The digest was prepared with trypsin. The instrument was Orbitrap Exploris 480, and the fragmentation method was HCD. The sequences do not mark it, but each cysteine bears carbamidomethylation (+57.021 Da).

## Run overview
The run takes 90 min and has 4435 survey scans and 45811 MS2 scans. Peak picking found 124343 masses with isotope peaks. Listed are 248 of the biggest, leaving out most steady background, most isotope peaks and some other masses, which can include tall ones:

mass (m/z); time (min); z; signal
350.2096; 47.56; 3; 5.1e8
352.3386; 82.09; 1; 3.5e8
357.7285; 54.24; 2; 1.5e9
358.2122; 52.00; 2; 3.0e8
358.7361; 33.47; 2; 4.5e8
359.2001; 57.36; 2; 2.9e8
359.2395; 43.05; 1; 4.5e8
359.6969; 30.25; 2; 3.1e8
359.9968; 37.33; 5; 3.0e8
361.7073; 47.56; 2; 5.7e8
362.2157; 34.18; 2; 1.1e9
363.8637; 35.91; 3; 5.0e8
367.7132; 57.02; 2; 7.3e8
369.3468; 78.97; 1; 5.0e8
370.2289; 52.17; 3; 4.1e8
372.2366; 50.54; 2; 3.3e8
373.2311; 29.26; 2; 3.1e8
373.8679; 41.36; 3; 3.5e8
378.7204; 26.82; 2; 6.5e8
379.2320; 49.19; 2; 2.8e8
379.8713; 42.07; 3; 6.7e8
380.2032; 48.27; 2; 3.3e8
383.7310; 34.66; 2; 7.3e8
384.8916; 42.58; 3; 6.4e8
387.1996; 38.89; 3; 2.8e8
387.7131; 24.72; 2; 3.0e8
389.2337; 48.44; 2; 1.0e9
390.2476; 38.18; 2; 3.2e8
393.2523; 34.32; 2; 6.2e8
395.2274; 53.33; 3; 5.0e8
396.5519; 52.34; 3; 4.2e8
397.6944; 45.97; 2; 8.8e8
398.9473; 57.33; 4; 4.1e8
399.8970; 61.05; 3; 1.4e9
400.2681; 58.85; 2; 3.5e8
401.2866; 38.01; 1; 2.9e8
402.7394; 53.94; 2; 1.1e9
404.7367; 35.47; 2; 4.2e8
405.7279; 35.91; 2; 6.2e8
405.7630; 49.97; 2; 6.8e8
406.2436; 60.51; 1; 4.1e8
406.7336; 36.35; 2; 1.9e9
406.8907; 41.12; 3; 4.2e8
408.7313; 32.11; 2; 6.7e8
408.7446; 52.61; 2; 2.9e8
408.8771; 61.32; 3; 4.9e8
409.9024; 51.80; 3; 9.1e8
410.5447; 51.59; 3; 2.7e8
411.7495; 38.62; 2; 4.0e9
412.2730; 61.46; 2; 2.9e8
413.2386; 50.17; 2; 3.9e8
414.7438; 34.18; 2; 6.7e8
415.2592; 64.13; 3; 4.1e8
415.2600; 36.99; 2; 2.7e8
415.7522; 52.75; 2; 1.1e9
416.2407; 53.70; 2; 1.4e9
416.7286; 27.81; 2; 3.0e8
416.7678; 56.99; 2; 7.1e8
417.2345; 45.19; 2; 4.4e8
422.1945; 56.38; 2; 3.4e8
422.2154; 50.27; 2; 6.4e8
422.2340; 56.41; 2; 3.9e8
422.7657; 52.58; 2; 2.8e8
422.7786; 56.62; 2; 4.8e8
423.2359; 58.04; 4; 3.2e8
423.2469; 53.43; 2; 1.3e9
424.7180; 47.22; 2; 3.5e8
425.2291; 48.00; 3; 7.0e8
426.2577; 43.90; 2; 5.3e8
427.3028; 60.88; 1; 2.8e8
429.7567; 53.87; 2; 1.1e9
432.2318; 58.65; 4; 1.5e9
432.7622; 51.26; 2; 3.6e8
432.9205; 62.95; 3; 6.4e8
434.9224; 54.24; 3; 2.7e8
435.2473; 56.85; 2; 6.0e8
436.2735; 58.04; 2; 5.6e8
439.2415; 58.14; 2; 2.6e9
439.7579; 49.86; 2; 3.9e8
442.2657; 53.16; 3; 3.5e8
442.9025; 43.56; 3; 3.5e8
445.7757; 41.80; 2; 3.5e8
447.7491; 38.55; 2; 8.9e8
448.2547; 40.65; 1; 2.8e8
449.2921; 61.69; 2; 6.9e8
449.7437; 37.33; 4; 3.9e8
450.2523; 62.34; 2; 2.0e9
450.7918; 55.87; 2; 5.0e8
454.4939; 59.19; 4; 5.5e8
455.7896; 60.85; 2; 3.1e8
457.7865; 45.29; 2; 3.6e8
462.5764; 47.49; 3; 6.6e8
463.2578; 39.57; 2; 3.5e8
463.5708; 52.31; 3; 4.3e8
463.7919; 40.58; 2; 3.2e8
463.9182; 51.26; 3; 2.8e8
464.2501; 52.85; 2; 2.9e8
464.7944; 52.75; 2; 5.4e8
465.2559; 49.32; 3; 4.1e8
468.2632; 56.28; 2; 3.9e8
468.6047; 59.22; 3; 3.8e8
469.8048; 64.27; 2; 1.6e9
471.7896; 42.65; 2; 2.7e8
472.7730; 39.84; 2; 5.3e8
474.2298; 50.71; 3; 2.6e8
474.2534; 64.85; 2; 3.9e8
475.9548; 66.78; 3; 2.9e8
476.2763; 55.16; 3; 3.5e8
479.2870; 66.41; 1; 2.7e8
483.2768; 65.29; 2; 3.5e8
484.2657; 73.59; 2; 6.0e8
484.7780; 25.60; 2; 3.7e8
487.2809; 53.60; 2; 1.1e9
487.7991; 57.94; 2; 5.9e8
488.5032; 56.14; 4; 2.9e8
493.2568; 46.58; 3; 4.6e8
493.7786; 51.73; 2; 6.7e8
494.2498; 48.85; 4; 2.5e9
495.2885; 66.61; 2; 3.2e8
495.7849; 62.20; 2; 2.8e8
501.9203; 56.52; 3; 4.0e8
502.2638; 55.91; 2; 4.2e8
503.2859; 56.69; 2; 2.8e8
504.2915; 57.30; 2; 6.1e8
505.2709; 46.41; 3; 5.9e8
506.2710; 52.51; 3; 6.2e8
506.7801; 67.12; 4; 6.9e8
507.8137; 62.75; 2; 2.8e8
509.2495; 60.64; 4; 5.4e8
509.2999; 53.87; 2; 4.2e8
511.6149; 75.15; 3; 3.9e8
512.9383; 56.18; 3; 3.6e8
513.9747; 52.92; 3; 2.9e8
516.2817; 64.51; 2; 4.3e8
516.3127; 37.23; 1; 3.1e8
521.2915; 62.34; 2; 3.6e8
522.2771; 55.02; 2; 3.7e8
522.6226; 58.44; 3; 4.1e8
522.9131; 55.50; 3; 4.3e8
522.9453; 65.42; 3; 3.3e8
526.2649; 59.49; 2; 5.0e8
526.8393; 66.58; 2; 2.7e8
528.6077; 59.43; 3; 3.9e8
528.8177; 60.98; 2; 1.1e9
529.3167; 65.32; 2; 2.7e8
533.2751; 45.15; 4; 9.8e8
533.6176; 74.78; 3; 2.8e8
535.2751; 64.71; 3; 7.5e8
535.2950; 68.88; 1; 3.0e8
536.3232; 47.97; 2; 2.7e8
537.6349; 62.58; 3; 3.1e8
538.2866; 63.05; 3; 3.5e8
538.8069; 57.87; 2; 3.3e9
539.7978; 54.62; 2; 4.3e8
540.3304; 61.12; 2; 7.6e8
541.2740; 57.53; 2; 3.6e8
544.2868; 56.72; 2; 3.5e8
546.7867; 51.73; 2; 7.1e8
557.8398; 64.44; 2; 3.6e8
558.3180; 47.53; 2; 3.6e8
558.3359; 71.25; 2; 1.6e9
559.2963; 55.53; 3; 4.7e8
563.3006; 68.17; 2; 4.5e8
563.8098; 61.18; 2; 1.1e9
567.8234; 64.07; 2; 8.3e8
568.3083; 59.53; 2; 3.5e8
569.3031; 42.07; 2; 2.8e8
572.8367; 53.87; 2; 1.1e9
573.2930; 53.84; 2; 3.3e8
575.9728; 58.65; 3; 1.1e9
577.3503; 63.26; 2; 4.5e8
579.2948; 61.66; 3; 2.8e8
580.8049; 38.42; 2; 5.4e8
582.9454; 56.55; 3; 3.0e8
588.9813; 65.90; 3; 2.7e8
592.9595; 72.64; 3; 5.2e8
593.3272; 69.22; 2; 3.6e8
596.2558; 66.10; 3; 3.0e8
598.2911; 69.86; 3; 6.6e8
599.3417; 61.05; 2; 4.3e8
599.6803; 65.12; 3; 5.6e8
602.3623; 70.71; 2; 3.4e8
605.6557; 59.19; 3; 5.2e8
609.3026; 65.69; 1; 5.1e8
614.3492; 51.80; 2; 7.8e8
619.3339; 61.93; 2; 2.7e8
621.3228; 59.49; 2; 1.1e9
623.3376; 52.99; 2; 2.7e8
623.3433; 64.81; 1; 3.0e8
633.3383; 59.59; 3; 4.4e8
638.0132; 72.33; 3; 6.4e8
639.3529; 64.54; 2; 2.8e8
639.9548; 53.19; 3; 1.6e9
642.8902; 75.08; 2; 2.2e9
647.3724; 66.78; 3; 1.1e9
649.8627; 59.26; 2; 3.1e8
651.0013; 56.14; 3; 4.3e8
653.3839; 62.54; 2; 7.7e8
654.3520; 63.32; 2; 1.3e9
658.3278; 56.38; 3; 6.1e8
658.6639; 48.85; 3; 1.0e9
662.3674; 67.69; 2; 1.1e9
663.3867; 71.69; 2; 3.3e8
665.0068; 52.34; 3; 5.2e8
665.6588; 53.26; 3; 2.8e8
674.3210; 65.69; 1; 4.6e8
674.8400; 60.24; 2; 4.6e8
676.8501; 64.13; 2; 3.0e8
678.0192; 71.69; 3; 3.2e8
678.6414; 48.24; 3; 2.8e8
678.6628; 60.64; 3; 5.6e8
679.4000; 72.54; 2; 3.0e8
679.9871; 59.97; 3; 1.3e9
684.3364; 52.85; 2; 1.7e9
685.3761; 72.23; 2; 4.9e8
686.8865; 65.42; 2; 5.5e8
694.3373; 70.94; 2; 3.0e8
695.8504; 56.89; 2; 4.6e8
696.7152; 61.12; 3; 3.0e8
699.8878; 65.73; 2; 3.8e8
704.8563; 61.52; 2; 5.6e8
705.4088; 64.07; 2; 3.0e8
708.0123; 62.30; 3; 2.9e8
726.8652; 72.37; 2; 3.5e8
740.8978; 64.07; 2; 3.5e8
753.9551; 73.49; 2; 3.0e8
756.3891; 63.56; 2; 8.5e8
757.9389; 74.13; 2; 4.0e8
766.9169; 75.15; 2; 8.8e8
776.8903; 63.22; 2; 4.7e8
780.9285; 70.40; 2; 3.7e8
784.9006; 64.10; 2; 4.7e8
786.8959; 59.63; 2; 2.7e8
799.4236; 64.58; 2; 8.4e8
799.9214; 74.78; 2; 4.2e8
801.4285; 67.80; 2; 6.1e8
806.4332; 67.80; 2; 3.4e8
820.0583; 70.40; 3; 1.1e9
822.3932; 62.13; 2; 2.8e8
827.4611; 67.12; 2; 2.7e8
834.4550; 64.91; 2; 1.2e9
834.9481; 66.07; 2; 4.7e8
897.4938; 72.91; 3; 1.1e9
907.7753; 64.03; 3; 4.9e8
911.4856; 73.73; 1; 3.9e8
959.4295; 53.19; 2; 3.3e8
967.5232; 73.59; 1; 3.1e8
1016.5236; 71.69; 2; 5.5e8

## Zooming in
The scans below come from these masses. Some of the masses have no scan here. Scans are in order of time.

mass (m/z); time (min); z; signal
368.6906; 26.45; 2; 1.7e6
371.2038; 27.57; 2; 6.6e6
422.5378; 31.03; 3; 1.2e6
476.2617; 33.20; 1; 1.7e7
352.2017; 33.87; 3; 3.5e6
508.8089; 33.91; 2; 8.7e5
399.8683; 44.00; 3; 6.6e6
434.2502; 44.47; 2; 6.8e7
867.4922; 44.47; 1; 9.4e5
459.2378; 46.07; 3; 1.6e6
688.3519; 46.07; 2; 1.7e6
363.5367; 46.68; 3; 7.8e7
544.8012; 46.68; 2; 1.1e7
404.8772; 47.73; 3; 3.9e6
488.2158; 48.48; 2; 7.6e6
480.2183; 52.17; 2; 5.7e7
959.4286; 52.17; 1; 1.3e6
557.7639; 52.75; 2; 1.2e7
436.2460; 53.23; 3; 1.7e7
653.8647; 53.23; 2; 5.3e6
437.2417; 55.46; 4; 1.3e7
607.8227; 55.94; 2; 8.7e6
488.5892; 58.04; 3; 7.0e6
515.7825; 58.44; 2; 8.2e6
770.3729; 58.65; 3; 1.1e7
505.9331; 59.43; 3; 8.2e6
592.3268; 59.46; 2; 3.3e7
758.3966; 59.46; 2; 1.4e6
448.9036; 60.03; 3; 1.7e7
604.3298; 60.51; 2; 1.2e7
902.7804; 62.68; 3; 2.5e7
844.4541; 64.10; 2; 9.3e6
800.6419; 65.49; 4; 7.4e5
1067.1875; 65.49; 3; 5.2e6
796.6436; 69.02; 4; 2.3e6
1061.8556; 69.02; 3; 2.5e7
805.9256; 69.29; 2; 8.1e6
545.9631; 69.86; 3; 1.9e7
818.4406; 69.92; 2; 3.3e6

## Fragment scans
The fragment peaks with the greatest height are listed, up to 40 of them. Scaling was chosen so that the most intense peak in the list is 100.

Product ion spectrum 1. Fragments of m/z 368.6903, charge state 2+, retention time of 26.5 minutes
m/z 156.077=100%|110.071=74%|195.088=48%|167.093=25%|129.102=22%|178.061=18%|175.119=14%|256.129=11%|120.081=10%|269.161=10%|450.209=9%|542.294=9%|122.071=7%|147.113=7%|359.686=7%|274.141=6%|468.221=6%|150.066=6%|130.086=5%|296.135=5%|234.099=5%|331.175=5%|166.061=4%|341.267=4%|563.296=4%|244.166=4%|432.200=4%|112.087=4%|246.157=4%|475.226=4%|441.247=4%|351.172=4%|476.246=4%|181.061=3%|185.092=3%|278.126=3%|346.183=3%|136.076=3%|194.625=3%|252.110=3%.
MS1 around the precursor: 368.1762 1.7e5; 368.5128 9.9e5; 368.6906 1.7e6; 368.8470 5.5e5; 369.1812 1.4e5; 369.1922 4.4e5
Peaks accounted for:
ion	m/z
y1	156.077
imm H	110.071
b2	195.088
a2	167.093
int(TTA-H2O)	256.129
y2	269.161
b5-H2O	450.209
y5	542.294
precursor-H2O++	359.686
int(TTA)	274.141
b5	468.221
b3	296.135
y6-H2O++	331.175
b6-H2O	563.296
y4	441.247
b3-H2O	278.126
Best match: GHTTAIH (0.90)

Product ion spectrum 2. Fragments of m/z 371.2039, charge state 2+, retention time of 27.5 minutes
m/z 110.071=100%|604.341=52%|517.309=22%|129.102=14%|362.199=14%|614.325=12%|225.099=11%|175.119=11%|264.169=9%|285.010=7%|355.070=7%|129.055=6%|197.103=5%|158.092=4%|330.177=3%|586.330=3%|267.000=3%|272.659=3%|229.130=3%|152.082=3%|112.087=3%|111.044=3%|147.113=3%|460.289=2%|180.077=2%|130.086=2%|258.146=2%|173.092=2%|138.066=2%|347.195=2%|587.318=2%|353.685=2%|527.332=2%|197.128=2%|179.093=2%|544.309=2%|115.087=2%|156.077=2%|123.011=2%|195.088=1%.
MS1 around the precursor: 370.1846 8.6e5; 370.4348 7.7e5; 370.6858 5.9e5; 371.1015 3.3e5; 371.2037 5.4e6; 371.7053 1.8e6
Peaks accounted for:
ion	m/z
imm H	110.071
y6	604.341
y5	517.309
precursor-H2O++	362.199
b2	225.099
y1	175.119
a2	197.103
y1-NH3	158.092
y3-NH3	330.177
y6-H2O	586.330
y2-NH3	229.130
imm R-NH3	112.087
y4	460.289
int(SGL)	258.146
int(TA)	173.092
y6-NH3	587.318
Best match: HSGLTAR (0.95)

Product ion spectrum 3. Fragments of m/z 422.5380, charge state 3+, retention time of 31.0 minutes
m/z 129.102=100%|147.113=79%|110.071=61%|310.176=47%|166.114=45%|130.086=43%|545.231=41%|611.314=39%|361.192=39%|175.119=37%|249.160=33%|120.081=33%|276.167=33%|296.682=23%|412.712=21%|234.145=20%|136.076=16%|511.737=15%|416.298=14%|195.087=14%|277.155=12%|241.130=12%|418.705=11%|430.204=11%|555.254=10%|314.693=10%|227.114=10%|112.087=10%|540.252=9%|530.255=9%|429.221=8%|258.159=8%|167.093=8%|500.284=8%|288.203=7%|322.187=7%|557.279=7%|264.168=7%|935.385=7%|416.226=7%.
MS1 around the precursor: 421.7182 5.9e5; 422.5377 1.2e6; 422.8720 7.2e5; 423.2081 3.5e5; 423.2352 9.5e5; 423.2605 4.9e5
Peaks accounted for:
ion	m/z
y2++	166.114
b5	545.231
y5++	361.192
y1	175.119
imm F	120.081
y8++	511.737
y6++	418.705
b4	430.204
b2-NH3	227.114
imm R-NH3	112.087
y3-NH3	429.221
y4-NH3	557.279
b8	935.385
Best match: SRADDFQDRR (0.99)

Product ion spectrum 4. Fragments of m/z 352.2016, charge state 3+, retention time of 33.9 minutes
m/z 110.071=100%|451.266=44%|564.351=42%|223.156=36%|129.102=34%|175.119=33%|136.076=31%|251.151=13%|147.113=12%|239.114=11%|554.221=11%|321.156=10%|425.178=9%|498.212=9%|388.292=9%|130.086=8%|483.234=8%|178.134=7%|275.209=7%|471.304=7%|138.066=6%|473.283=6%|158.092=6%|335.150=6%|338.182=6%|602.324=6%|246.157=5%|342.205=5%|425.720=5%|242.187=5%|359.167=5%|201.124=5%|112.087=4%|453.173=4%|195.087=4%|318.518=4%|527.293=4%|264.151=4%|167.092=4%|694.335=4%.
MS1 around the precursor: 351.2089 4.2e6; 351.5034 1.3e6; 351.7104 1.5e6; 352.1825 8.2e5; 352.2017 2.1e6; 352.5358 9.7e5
Peaks accounted for:
ion	m/z
imm H	110.071
y1-H2O	129.102
y1	147.113
b2	239.114
b5	554.221
b4	425.178
y3	388.292
y1-NH3	130.086
y2	275.209
int(HADE)	453.173
y8+++	318.518
Best match: THADEILKK (0.99)

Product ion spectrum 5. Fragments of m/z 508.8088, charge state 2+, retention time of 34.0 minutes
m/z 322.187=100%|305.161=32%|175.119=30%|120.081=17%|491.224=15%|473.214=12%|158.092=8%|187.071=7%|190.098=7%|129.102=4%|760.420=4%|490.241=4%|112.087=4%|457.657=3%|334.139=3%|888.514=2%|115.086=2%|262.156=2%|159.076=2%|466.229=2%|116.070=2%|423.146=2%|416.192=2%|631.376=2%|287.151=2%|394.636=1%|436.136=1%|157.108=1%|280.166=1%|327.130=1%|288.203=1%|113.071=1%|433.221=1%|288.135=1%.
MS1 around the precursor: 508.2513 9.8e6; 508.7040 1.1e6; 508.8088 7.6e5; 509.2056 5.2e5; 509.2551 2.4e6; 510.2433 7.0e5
Peaks accounted for:
ion	m/z
y1	175.119
y1-NH3	158.092
y6	760.420
imm R-NH3	112.087
y7	888.514
y5	631.376
y1-H2O	157.108
y2	288.203
Best match: KKETIEIR (0.99)

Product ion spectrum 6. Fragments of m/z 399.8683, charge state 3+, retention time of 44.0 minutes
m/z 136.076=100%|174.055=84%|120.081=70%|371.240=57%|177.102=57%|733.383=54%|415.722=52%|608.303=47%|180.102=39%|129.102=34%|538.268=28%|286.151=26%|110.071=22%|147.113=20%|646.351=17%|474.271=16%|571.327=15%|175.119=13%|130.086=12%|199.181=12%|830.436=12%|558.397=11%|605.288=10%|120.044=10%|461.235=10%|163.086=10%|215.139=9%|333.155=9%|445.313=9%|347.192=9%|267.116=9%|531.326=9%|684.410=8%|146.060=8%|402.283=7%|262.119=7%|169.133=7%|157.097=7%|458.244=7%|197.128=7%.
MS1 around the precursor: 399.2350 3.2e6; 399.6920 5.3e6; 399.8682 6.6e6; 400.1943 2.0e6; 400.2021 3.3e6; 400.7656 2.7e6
Peaks accounted for:
ion	m/z
imm Y	136.076
imm F	120.081
a2	177.102
y6	733.383
y7++	415.722
y1-H2O	129.102
y1	147.113
y5	646.351
y1-NH3	130.086
y7	830.436
y4	531.326
y3	402.283
Best match: GFYPSDEVRK (0.99)

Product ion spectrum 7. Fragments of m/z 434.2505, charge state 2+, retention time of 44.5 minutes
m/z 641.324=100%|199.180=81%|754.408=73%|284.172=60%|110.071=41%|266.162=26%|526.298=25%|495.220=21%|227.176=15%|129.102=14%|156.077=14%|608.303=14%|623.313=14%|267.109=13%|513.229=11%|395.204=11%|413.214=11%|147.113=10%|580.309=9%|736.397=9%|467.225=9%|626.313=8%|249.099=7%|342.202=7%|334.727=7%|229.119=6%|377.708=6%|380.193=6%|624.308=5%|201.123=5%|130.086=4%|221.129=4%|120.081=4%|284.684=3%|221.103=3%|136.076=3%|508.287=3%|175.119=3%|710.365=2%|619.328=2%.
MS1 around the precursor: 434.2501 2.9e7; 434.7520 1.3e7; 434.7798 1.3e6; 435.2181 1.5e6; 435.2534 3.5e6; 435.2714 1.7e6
Peaks accounted for:
ion	m/z
y5	641.324
a2	199.180
y6	754.408
y2	284.172
imm H	110.071
y2-H2O	266.162
y4	526.298
int(DLEH)	495.220
b2	227.176
y1-H2O	129.102
y5-H2O	623.313
int(EH)	267.109
y3-H2O	395.204
y3	413.214
y1	147.113
y6-H2O	736.397
int(EH-H2O)	249.099
b3	342.202
int(LD)	229.119
y6++	377.708
int(LEH)	380.193
int(LD-CO)	201.123
y1-NH3	130.086
y4-H2O	508.287
Best match: ILDLEHK (0.98)

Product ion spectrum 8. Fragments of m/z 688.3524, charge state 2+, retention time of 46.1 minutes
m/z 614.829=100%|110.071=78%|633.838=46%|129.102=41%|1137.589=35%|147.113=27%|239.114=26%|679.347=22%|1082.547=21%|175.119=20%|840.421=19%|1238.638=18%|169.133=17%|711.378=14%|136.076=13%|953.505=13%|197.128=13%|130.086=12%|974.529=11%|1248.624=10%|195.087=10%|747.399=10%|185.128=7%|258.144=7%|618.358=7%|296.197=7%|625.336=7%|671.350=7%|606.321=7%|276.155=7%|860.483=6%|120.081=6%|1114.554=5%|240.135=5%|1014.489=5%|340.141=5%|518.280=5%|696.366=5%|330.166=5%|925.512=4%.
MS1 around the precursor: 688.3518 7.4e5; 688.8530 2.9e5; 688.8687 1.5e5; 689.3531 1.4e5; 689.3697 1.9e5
Peaks accounted for:
ion	m/z
imm H	110.071
y9	1137.589
b2	239.114
precursor-H2O++	679.347
y1	175.119
y10	1238.638
imm Y	136.076
y8	974.529
y6	747.399
y5	618.358
y7	860.483
Best match: HTYNLETTQIR (0.99)

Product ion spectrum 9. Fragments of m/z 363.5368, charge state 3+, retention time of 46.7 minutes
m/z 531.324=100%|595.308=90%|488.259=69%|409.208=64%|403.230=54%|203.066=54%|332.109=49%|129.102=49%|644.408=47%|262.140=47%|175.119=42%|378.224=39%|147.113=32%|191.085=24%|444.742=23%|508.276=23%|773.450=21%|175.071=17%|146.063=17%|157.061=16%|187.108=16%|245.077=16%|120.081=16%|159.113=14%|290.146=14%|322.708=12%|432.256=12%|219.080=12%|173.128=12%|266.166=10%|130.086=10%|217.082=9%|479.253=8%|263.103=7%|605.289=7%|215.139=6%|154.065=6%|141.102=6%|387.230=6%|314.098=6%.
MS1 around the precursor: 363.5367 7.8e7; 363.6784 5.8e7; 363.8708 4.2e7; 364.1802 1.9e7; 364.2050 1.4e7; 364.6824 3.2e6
Peaks accounted for:
ion	m/z
y4	531.324
y8++	488.259
y3	403.230
int(SD)	203.066
int(SDE)	332.109
y5	644.408
y1	175.119
y6-H2O++	378.224
y7++	444.742
y6	773.450
int(SD-CO)	175.071
int(DE)	245.077
y2	290.146
y5++	322.708
a2	173.128
y4++	266.166
int(DE-CO)	217.082
y8-H2O++	479.253
y6++	387.230
int(SDE-H2O)	314.098
Best match: LSDEIKLDR (0.99)

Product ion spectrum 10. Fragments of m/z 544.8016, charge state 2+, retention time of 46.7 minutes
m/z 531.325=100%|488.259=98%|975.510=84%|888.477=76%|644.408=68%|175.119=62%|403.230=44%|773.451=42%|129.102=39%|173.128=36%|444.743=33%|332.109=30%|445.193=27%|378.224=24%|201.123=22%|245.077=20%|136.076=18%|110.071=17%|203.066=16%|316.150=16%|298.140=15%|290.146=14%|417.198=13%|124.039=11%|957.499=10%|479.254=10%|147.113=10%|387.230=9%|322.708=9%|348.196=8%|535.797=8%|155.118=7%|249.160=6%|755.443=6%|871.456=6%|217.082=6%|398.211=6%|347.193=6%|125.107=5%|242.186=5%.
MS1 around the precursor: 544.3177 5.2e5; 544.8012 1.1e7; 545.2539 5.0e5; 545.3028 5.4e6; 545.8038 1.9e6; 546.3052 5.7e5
The same neutral mass as scan 9, at another charge and at about the same time. The peaks in common include scan 9's y3, y4, y5, y5++, y6, y6++, y7++ and y8++.
Peaks accounted for:
ion	m/z
y4	531.325
y8++	488.259
y8	975.510
y7	888.477
y5	644.408
y1	175.119
y3	403.230
y6	773.451
a2	173.128
y7++	444.743
int(SDE)	332.109
b4	445.193
y6-H2O++	378.224
b2	201.123
int(DE)	245.077
int(SD)	203.066
b3	316.150
b3-H2O	298.140
y2	290.146
a4	417.198
y8-H2O	957.499
y8-H2O++	479.254
y6++	387.230
y5++	322.708
precursor-H2O++	535.797
y6-H2O	755.443
y7-NH3	871.456
int(DE-CO)	217.082
int(IK)	242.186
Best match: LSDEIKLDR (0.99)

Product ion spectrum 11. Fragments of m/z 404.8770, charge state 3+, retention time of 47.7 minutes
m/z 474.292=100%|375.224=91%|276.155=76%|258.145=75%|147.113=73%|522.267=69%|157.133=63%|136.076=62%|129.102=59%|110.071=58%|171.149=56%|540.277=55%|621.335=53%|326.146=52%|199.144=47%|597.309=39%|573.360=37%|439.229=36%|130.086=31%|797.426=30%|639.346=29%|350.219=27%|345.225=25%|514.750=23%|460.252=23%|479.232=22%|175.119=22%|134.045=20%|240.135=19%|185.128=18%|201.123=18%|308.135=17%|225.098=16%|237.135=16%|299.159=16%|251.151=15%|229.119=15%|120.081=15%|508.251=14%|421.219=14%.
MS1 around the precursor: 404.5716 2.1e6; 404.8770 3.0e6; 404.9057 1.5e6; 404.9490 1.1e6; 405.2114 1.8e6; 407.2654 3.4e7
Peaks accounted for:
ion	m/z
a2	157.133
imm H	110.071
y5	597.309
y7	797.426
y3	345.225
y9++	514.750
y4	460.252
y8++	479.232
y1	175.119
b2	185.128
y5++	299.159
Best match: ALACSLHDIGR (0.99)

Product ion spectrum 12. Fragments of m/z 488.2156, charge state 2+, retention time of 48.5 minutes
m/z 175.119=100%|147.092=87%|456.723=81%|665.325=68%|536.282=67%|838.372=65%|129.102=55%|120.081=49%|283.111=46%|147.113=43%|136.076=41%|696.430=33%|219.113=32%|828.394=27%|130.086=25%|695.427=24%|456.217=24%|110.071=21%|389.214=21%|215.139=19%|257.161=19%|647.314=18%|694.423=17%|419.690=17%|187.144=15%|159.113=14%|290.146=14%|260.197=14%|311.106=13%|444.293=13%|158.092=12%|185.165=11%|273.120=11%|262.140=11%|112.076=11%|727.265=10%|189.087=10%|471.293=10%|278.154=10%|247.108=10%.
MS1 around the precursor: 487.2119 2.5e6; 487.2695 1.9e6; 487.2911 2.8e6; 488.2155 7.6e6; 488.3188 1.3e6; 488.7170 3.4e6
Peaks accounted for:
ion	m/z
y1	175.119
y5	665.325
y4	536.282
imm F	120.081
a2	283.111
imm Y	136.076
y6	828.394
precursor-CH4SO++	456.217
y3	389.214
y5-H2O	647.314
y2	290.146
b2	311.106
y1-NH3	158.092
y2-NH3	273.120
b2-CH4SO	247.108
Best match: M[Oxidation]YEFVDR (0.99)

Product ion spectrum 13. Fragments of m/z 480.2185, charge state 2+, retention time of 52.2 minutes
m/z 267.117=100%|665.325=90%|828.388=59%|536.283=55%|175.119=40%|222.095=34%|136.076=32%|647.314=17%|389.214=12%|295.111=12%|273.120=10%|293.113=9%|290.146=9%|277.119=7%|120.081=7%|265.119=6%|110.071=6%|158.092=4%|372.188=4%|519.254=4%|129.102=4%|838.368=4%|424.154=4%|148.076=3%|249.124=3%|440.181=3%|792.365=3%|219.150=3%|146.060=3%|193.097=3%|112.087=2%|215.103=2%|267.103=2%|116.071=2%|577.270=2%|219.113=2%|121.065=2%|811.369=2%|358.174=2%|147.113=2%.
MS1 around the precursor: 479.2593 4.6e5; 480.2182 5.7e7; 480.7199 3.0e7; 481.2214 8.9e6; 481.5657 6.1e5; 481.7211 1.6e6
Against scan 12, this peptide measures about 15.99 Da lighter. Shared peaks include that scan's y1, y2, y3, y4, y5 and y6. Shifted by that mass: scan 12's b2 to 295.111.
Peaks accounted for:
ion	m/z
a2	267.117
y5	665.325
y6	828.388
y4	536.283
y1	175.119
imm Y	136.076
y5-H2O	647.314
y3	389.214
b2	295.111
y2-NH3	273.120
int(YE)	293.113
y2	290.146
int(EF)	277.119
imm F	120.081
int(YE-CO)	265.119
y1-NH3	158.092
y3-NH3	372.188
y4-NH3	519.254
b3	424.154
int(EF-CO)	249.124
int(YEF)	440.181
imm R-NH3	112.087
int(VD)	215.103
y6-NH3	811.369
Best match: MYEFVDR (0.99)

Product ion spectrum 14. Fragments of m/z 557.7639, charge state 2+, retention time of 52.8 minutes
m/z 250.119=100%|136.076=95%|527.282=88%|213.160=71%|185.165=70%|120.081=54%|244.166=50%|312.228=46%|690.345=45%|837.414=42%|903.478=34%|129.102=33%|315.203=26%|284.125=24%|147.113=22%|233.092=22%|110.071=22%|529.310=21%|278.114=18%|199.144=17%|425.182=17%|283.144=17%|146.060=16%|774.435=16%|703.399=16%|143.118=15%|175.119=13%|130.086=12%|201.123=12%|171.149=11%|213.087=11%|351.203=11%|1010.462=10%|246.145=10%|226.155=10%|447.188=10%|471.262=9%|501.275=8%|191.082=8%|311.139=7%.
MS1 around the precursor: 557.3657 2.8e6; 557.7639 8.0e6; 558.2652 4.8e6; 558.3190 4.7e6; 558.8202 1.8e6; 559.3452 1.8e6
Peaks accounted for:
ion	m/z
a2	250.119
imm Y	136.076
y5	527.282
imm F	120.081
y2	244.166
y6	690.345
y7	837.414
y1-H2O	129.102
y3	315.203
int(PDA)	284.125
y1	147.113
b2	278.114
b3	425.182
int(YF-CO)	283.144
y1-NH3	130.086
int(PD)	213.087
y2-H2O	226.155
int(YPDA)	447.188
int(YF)	311.139
Best match: NYFYPDAPK (0.99)

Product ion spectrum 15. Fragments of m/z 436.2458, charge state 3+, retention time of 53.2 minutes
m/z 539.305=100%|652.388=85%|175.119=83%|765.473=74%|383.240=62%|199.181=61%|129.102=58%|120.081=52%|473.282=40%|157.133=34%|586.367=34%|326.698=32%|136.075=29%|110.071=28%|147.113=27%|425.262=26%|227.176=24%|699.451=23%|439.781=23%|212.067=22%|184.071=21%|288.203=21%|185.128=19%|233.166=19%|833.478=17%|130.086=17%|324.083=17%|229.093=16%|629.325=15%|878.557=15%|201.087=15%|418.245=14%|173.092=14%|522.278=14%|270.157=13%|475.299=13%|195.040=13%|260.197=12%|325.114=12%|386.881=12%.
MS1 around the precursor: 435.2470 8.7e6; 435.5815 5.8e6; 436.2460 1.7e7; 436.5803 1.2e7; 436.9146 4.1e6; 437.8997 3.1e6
Peaks accounted for:
ion	m/z
y4	539.305
y5	652.388
y1	175.119
y6	765.473
y6++	383.240
int(IL-CO)	199.181
int(AI-CO)	157.133
y5++	326.698
imm H	110.071
y3	425.262
int(IL)	227.176
y7++	439.781
b2-NH3	212.067
y2	288.203
int(AI)	185.128
b2	229.093
y7	878.557
int(EA)	201.087
int(EA-CO)	173.092
y4-NH3	522.278
y4++	270.157
y8++	475.299
Best match: NNEAILINHLR (0.99)

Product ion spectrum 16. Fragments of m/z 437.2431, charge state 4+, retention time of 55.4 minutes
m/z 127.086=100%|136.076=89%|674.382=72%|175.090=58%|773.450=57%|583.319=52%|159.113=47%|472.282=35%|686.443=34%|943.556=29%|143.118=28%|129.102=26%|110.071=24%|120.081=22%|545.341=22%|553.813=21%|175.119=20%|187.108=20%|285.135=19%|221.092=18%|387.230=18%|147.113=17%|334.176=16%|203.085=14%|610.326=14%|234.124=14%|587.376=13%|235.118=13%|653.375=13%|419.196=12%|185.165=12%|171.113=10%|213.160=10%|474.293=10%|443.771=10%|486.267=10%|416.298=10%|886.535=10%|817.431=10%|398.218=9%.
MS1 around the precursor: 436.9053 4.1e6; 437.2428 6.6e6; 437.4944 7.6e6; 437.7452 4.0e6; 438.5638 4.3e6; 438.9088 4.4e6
Peaks accounted for:
ion	m/z
imm Y	136.076
y5	583.319
y1-H2O	129.102
imm H	110.071
imm F	120.081
y1	147.113
b6	653.375
y4	486.267
y7	817.431
b3	398.218
Best match: LFHVGVIYPHPPQNK (0.90)

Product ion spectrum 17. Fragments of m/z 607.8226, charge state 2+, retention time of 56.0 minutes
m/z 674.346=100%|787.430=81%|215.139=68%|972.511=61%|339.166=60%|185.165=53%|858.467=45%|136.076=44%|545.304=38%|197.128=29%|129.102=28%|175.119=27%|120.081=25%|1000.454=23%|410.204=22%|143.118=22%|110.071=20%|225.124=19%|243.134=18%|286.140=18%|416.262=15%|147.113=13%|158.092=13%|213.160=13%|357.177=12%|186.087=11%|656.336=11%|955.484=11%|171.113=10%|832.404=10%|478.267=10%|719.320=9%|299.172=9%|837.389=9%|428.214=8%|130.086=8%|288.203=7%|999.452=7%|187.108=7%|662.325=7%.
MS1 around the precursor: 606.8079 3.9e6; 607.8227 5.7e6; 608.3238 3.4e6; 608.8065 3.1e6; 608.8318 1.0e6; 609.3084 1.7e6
Peaks accounted for:
ion	m/z
y5	674.346
y6	787.430
a2	215.139
y8	972.511
b3-H2O	339.166
y7	858.467
y4	545.304
y1	175.119
b4-H2O	410.204
b2-H2O	225.124
b2	243.134
y3	416.262
y1-NH3	158.092
b3	357.177
int(NA)	186.087
y5-H2O	656.336
y8-NH3	955.484
int(LNA)	299.172
b4	428.214
y2	288.203
Best match: ELNALEEQLR (0.99)

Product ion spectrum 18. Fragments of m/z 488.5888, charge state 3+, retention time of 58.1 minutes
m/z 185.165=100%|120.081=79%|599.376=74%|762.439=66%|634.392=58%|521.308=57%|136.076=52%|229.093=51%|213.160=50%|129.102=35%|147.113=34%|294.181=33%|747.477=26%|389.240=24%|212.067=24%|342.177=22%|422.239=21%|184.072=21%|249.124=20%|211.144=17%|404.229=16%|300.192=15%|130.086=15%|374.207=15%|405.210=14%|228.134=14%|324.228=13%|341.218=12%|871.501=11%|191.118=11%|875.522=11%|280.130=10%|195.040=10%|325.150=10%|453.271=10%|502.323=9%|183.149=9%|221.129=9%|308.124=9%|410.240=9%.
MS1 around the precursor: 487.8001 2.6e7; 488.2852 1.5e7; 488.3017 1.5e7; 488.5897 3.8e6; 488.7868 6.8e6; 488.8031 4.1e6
Peaks accounted for:
ion	m/z
imm F	120.081
y1-H2O	129.102
y1	147.113
a2	249.124
y1-NH3	130.086
Best match: FETFKEEGHLVK (0.45)

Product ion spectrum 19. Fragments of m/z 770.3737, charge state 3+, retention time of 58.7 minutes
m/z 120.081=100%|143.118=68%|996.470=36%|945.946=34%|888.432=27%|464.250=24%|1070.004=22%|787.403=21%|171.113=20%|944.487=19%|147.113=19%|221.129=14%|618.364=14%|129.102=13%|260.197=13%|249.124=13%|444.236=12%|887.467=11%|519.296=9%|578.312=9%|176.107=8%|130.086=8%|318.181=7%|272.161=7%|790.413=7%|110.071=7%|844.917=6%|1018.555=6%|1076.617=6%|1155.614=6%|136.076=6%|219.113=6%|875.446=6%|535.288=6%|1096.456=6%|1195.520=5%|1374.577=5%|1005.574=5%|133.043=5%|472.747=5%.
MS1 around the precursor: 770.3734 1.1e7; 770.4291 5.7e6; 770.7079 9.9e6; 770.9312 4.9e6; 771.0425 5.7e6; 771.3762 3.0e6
Peaks accounted for:
ion	m/z
imm F	120.081
a2	143.118
y19++	996.470
y18++	945.946
y17++	888.432
y20++	1070.004
y15++	787.403
b2	171.113
y9	944.487
y1	147.113
int(FT-CO)	221.129
y5	618.364
y1-H2O	129.102
y2	260.197
int(FT)	249.124
y8++	444.236
y8	887.467
y4	519.296
y1-NH3	130.086
b3	318.181
y7	790.413
y16++	844.917
imm C(cam)	133.043
y9++	472.747
Best match: GIFTDSDGTRSEVGPGDVCVIK (0.99)

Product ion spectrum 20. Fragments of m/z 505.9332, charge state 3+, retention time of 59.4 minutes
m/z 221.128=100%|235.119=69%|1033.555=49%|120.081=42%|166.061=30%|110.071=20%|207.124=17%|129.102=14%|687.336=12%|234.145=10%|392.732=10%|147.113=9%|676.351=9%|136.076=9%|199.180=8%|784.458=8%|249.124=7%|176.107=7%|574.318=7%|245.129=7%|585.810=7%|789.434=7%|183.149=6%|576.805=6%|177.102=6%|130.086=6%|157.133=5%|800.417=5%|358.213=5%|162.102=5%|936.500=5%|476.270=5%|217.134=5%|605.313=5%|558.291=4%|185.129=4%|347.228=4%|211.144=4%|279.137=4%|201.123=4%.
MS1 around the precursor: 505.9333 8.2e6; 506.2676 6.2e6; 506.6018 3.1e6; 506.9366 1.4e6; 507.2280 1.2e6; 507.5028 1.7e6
Peaks accounted for:
ion	m/z
a2	221.128
int(PH)	235.119
y9	1033.555
imm F	120.081
imm H	110.071
int(PH-CO)	207.124
y1-H2O	129.102
int(PFLAEE)	687.336
y2	234.145
y1	147.113
y6	676.351
b2	249.124
int(FP)	245.129
y10++	585.810
y7	789.434
y10-H2O++	576.805
y1-NH3	130.086
int(LA-CO)	157.133
int(PFL)	358.213
y8	936.500
y4	476.270
int(FP-CO)	217.134
y5	605.313
int(PFLAE)	558.291
int(LA)	185.129
y3	347.228
int(IS)	201.123
Best match: TFPHPFLAEEISK (0.99)

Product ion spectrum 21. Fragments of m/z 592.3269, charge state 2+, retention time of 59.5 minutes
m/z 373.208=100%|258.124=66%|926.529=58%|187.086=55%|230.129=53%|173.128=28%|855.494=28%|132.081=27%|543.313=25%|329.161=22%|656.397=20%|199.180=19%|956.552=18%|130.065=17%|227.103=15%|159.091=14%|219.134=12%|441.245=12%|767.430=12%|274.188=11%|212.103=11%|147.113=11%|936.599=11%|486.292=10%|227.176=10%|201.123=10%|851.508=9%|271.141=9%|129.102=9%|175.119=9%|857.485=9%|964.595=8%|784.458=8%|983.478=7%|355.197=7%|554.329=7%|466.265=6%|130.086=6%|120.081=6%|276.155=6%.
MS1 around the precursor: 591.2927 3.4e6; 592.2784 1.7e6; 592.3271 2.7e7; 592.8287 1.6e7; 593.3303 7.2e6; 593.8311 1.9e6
Peaks accounted for:
ion	m/z
y3	373.208
b2	258.124
y9	926.529
a2	230.129
y8	855.494
y5	543.313
b3	329.161
y6	656.397
int(PE)	227.103
imm W	159.091
y7-NH3	767.430
y1	147.113
y4	486.292
int(AAQ)	271.141
y1-H2O	129.102
y7	784.458
y3-H2O	355.197
y1-NH3	130.086
y2	276.155
Best match: AWAAQLGLPEK (0.99)

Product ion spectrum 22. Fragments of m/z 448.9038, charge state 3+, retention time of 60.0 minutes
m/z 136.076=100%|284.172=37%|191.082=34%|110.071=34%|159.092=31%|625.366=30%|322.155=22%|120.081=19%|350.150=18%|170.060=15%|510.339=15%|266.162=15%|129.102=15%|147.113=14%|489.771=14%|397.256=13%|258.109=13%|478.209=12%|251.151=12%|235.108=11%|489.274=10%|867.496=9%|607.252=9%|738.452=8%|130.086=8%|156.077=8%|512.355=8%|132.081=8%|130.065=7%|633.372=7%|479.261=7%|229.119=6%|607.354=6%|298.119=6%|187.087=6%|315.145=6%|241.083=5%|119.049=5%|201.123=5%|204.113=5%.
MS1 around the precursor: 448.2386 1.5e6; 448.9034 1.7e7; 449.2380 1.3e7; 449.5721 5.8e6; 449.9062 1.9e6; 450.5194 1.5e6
Peaks accounted for:
ion	m/z
imm Y	136.076
y2	284.172
imm H	110.071
imm W	159.092
y5	625.366
a2	322.155
b2	350.150
y4	510.339
y2-H2O	266.162
y1-H2O	129.102
y1	147.113
y8-NH3++	489.771
y3	397.256
int(QE)	258.109
b3	478.209
int(LH)	251.151
y8-H2O++	489.274
y7	867.496
b4	607.252
y6	738.452
y1-NH3	130.086
int(DLLH)	479.261
int(ID)	229.119
y5-H2O	607.354
int(WQ)	315.145
int(ID-CO)	201.123
Best match: YWQEIDLLHK (0.99)

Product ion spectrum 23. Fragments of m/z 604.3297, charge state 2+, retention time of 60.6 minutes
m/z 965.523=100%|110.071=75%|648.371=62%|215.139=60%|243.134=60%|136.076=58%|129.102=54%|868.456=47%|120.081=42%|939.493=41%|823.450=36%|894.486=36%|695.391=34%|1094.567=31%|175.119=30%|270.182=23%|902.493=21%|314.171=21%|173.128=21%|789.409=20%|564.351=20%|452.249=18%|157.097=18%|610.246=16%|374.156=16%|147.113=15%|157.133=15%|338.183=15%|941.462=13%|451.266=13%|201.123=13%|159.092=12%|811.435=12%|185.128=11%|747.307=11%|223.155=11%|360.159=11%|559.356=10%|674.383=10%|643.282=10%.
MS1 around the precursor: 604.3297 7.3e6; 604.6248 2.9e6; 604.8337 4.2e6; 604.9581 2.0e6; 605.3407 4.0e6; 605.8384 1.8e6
Peaks accounted for:
ion	m/z
y8	965.523
a2	215.139
b2	243.134
imm Y	136.076
y6	823.450
y7	894.486
y5	695.391
y9	1094.567
y1	175.119
b3	314.171
y4	564.351
y2	338.183
y3	451.266
Best match: IEAAQMLIYR (0.99)
Another precursor seems to contribute: HIEDDHYIDDLLSAR, charge 3, m/z 604.62; its peaks: y5 559.356, b5 610.246, y6 674.383, b6 747.307, y7 789.409, y8 902.493

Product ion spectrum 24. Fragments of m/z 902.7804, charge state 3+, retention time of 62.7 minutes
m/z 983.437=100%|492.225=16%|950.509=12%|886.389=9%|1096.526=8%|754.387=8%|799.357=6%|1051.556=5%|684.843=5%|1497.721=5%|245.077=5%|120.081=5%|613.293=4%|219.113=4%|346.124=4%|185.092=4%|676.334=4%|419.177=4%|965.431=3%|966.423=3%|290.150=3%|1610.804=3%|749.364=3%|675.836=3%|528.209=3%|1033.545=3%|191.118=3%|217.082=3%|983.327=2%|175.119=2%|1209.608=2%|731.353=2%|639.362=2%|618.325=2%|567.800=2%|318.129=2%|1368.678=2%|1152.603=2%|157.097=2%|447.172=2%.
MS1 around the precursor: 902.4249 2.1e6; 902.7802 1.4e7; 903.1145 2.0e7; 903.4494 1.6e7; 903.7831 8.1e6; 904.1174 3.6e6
Peaks accounted for:
ion	m/z
y9	983.437
y9++	492.225
b9	950.509
y8	886.389
y10	1096.526
b7	754.387
y7	799.357
b10	1051.556
b13++	684.843
b14	1497.721
int(DE)	245.077
imm F	120.081
y5	613.293
b2	219.113
int(TDE)	346.124
int(PS)	185.092
b13-H2O++ 13C	676.334
int(TTTD)	419.177
y9-H2O	965.431
y9-NH3	966.423
b3	290.150
b15	1610.804
b14++	749.364
b13-H2O++	675.836
b10-H2O	1033.545
a2	191.118
int(TD)	217.082
y1	175.119
y11	1209.608
b6	639.362
b12-H2O++	618.325
b11-H2O++	567.800
int(TTD)	318.129
b13	1368.678
b11	1152.603
int(PS-CO)	157.097
int(TTDE)	447.172
Best match: FAAVIHDPVTTTDELIPSGETSSYR (0.99)

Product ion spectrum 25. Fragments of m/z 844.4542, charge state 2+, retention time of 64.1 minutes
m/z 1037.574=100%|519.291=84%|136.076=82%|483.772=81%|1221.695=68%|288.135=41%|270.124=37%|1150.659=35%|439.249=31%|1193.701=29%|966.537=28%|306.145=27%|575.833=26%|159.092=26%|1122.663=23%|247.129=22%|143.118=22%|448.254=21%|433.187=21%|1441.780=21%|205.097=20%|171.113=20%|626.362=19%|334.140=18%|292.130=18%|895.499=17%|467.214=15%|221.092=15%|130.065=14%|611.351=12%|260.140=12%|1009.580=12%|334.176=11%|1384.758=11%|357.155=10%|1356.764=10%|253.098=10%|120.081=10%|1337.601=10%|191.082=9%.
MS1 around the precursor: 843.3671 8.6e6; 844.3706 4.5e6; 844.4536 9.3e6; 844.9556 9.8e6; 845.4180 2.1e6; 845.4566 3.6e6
Peaks accounted for:
ion	m/z
b10	1037.574
b10++	519.291
imm Y	136.076
b9++	483.772
b12	1221.695
b11	1150.659
b8-H2O++	439.249
a12	1193.701
b9	966.537
b11++	575.833
a11	1122.663
y2	247.129
int(GL-CO)	143.118
b8++	448.254
b14	1441.780
int(GL)	171.113
b5	626.362
int(AYG)	292.130
b8	895.499
y4	467.214
int(YG)	221.092
b12++	611.351
a10	1009.580
int(YGL)	334.176
b13	1384.758
a13	1356.764
Best match: RIINEPTAAALAYGLD (0.99)

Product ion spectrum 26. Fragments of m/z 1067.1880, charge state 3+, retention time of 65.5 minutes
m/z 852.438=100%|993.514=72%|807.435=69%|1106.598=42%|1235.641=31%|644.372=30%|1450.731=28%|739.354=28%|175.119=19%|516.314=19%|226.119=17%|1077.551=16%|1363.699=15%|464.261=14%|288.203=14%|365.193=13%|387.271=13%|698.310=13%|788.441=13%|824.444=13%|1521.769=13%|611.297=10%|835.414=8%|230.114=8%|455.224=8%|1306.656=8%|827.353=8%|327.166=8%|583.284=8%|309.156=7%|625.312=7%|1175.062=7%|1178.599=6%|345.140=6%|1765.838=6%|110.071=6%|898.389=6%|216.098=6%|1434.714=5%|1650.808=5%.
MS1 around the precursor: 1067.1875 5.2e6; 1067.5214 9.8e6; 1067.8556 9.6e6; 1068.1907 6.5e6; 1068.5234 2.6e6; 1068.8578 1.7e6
Peaks accounted for:
ion	m/z
b7	852.438
y7	993.514
y6	807.435
y8	1106.598
y9	1235.641
y5	644.372
y11	1450.731
b6	739.354
y1	175.119
y4	516.314
int(PQ)	226.119
b9	1077.551
y10	1363.699
b4	464.261
y2	288.203
b3	365.193
y3	387.271
int(PQTQQD)	698.310
b7-CH4SO	788.441
a7	824.444
y12	1521.769
b5	611.297
b7-NH3	835.414
int(QT)	230.114
int(PQTQ)	455.224
b11	1306.656
int(PQT)	327.166
int(PQTQQ)	583.284
int(PQT-H2O)	309.156
b10	1178.599
int(SQE)	345.140
y14	1765.838
imm H	110.071
int(SQ)	216.098
b12	1434.714
y13	1650.808
Best match: NLHVM[Oxidation]QLPQTQQDEASQELWYQEVLR (0.99)

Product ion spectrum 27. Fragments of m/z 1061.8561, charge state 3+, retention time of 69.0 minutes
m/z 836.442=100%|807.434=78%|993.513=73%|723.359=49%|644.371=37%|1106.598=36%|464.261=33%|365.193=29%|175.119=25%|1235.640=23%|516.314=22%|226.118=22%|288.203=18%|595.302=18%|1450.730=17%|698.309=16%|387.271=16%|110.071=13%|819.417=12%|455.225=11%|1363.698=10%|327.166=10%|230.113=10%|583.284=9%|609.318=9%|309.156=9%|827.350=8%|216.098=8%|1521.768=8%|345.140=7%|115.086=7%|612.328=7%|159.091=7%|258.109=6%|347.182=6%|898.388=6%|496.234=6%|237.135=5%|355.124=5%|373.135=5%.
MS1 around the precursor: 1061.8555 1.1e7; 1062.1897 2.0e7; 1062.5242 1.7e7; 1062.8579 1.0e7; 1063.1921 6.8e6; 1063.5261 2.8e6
Compared with scan 26, this peptide measures about 16.00 Da lighter. Recurring here: scan 26's y5, y6, y7, y8, y9, y10, y11 and y12. Moved by the same mass: that scan's b5 to 595.302, b6 to 723.359, b7 to 836.442.
Peaks accounted for:
ion	m/z
b7	836.442
y6	807.434
y7	993.513
b6	723.359
y5	644.371
y8	1106.598
b4	464.261
b3	365.193
y1	175.119
y9	1235.640
y4	516.314
int(PQ)	226.118
y2	288.203
b5	595.302
y11	1450.730
int(PQTQQD)	698.309
y3	387.271
imm H	110.071
b7-NH3	819.417
int(PQTQ)	455.225
y10	1363.698
int(PQT)	327.166
int(QT)	230.113
int(PQTQQ)	583.284
y9-H2O++	609.318
int(PQT-H2O)	309.156
int(SQ)	216.098
y12	1521.768
int(SQE)	345.140
imm W	159.091
int(QE)	258.109
b3-H2O	347.182
int(HVMQ)	496.234
int(HV)	237.135
int(QDE-H2O)	355.124
int(QDE)	373.135
Best match: NLHVMQLPQTQQDEASQELWYQEVLR (0.99)

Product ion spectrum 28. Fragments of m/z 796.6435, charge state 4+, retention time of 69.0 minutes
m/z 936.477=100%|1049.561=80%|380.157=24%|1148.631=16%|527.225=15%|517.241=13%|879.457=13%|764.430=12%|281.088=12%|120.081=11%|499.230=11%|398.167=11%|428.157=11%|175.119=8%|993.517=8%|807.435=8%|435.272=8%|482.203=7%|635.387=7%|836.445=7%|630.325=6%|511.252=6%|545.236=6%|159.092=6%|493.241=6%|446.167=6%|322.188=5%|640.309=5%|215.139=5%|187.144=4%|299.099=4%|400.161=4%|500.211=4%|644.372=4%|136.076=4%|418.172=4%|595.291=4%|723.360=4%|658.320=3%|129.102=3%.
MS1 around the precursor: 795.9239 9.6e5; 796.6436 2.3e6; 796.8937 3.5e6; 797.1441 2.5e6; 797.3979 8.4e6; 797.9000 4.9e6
The same neutral mass as scan 27, at another charge and at about the same time. Shared peaks include that scan's b6, b7, y1, y5, y6 and y7.
Peaks accounted for:
ion	m/z
y1	175.119
y7	993.517
y6	807.435
b7	836.445
imm W	159.092
y5	644.372
imm Y	136.076
b6	723.360
Best match: NLHVMQLPQTQQDEASQELWYQEVLR (0.90)

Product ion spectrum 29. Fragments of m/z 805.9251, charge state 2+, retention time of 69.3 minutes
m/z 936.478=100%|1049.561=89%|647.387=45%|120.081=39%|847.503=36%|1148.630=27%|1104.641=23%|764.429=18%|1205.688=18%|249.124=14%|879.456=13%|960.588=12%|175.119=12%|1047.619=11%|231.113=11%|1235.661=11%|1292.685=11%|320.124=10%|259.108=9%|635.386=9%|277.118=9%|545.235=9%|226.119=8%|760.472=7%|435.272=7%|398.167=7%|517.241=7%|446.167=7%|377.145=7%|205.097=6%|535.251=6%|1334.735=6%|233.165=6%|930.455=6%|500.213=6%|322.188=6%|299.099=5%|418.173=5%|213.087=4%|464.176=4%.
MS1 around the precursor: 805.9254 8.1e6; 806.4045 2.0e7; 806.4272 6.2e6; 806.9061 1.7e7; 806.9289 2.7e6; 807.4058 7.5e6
Peaks accounted for:
ion	m/z
y5	647.387
imm F	120.081
y7	847.503
y10	1104.641
y11	1205.688
a2	249.124
y8	960.588
y1	175.119
y9	1047.619
b2-H2O	259.108
b2	277.118
y6	760.472
y12	1334.735
Best match: EFETGSISIPVYIR (0.99)

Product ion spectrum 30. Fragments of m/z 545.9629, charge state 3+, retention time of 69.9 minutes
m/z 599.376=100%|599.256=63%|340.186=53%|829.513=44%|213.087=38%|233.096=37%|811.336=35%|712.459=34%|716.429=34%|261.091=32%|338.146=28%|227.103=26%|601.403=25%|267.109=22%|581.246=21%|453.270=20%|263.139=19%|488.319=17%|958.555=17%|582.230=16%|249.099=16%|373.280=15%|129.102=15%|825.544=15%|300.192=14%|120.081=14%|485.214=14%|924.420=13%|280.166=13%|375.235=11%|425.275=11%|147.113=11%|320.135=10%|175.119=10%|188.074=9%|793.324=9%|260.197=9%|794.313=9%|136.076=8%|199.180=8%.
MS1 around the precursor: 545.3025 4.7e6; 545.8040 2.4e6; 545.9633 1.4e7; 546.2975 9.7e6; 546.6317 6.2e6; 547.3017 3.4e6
Peaks accounted for:
ion	m/z
y5	599.376
b5	599.256
int(LPE)	340.186
int(PD)	213.087
b7	811.336
y6	712.459
b3	338.146
int(PE)	227.103
b2	267.109
b5-H2O	581.246
int(ILPE)	453.270
b5-NH3	582.230
b2-H2O	249.099
y3	373.280
y1-H2O	129.102
y7	825.544
y5++	300.192
imm F	120.081
b4	485.214
b8	924.420
y1	147.113
b3-H2O	320.135
b7-H2O	793.324
y2	260.197
b7-NH3	794.313
Best match: EHAFNPDILPELLK (0.99)

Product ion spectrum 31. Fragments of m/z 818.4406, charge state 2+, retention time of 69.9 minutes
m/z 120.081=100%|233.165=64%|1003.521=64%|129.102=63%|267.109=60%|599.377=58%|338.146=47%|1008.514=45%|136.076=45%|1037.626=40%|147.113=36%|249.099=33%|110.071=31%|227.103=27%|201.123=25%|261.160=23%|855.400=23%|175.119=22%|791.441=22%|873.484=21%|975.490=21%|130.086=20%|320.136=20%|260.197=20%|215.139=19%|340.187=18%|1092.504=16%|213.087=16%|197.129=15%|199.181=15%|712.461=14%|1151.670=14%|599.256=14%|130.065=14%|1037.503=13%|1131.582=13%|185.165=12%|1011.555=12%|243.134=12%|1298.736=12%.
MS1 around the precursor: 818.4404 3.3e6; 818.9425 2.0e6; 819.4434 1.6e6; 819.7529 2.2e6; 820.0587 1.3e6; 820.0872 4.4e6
Same neutral mass as scan 30, at another charge and at about the same time. The peaks in common include scan 30's b2, b3, b5, y1, y2, y5 and y6.
Peaks accounted for:
ion	m/z
imm F	120.081
y1-H2O	129.102
b2	267.109
y5	599.377
b3	338.146
y9	1037.626
y1	147.113
b2-H2O	249.099
imm H	110.071
int(PE)	227.103
y1-NH3	130.086
b3-H2O	320.136
y2	260.197
int(EL-CO)	215.139
int(LPE)	340.187
int(PD)	213.087
y6	712.461
y10	1151.670
b5	599.256
b9	1037.503
int(EL)	243.134
y11	1298.736
Best match: EHAFNPDILPELLK (0.99)

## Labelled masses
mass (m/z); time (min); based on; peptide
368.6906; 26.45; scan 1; GHTTAIH
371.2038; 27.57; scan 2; HSGLTAR
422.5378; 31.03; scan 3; SRADDFQDRR
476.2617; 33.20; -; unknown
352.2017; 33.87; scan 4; THADEILKK
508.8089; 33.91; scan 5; KKETIEIR
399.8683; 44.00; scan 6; GFYPSDEVRK
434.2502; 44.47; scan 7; ILDLEHK
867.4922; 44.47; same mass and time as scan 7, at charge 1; ILDLEHK
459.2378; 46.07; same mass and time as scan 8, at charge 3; HTYNLETTQIR
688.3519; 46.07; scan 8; HTYNLETTQIR
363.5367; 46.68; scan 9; LSDEIKLDR
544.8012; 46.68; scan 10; LSDEIKLDR
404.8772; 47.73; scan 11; ALACSLHDIGR
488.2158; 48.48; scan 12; M[Oxidation]YEFVDR
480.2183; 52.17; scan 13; MYEFVDR
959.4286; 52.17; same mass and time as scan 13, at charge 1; MYEFVDR
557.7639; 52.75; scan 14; NYFYPDAPK
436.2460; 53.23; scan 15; NNEAILINHLR
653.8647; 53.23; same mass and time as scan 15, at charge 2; NNEAILINHLR
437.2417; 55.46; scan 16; LFHVGVIYPHPPQNK
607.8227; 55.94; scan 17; ELNALEEQLR
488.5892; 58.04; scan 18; FETFKEEGHLVK (only a guess)
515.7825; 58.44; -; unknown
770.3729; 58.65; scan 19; GIFTDSDGTRSEVGPGDVCVIK
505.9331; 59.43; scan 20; TFPHPFLAEEISK
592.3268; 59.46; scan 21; AWAAQLGLPEK
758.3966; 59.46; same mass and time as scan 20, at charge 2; TFPHPFLAEEISK
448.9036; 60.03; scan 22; YWQEIDLLHK
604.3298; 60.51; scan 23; IEAAQMLIYR
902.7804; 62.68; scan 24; FAAVIHDPVTTTDELIPSGETSSYR
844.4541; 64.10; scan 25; RIINEPTAAALAYGLD
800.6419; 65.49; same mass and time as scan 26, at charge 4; NLHVM[Oxidation]QLPQTQQDEASQELWYQEVLR
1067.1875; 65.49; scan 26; NLHVM[Oxidation]QLPQTQQDEASQELWYQEVLR
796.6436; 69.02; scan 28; NLHVMQLPQTQQDEASQELWYQEVLR
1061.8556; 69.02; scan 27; NLHVMQLPQTQQDEASQELWYQEVLR
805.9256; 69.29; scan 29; EFETGSISIPVYIR
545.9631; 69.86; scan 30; EHAFNPDILPELLK
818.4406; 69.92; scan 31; EHAFNPDILPELLK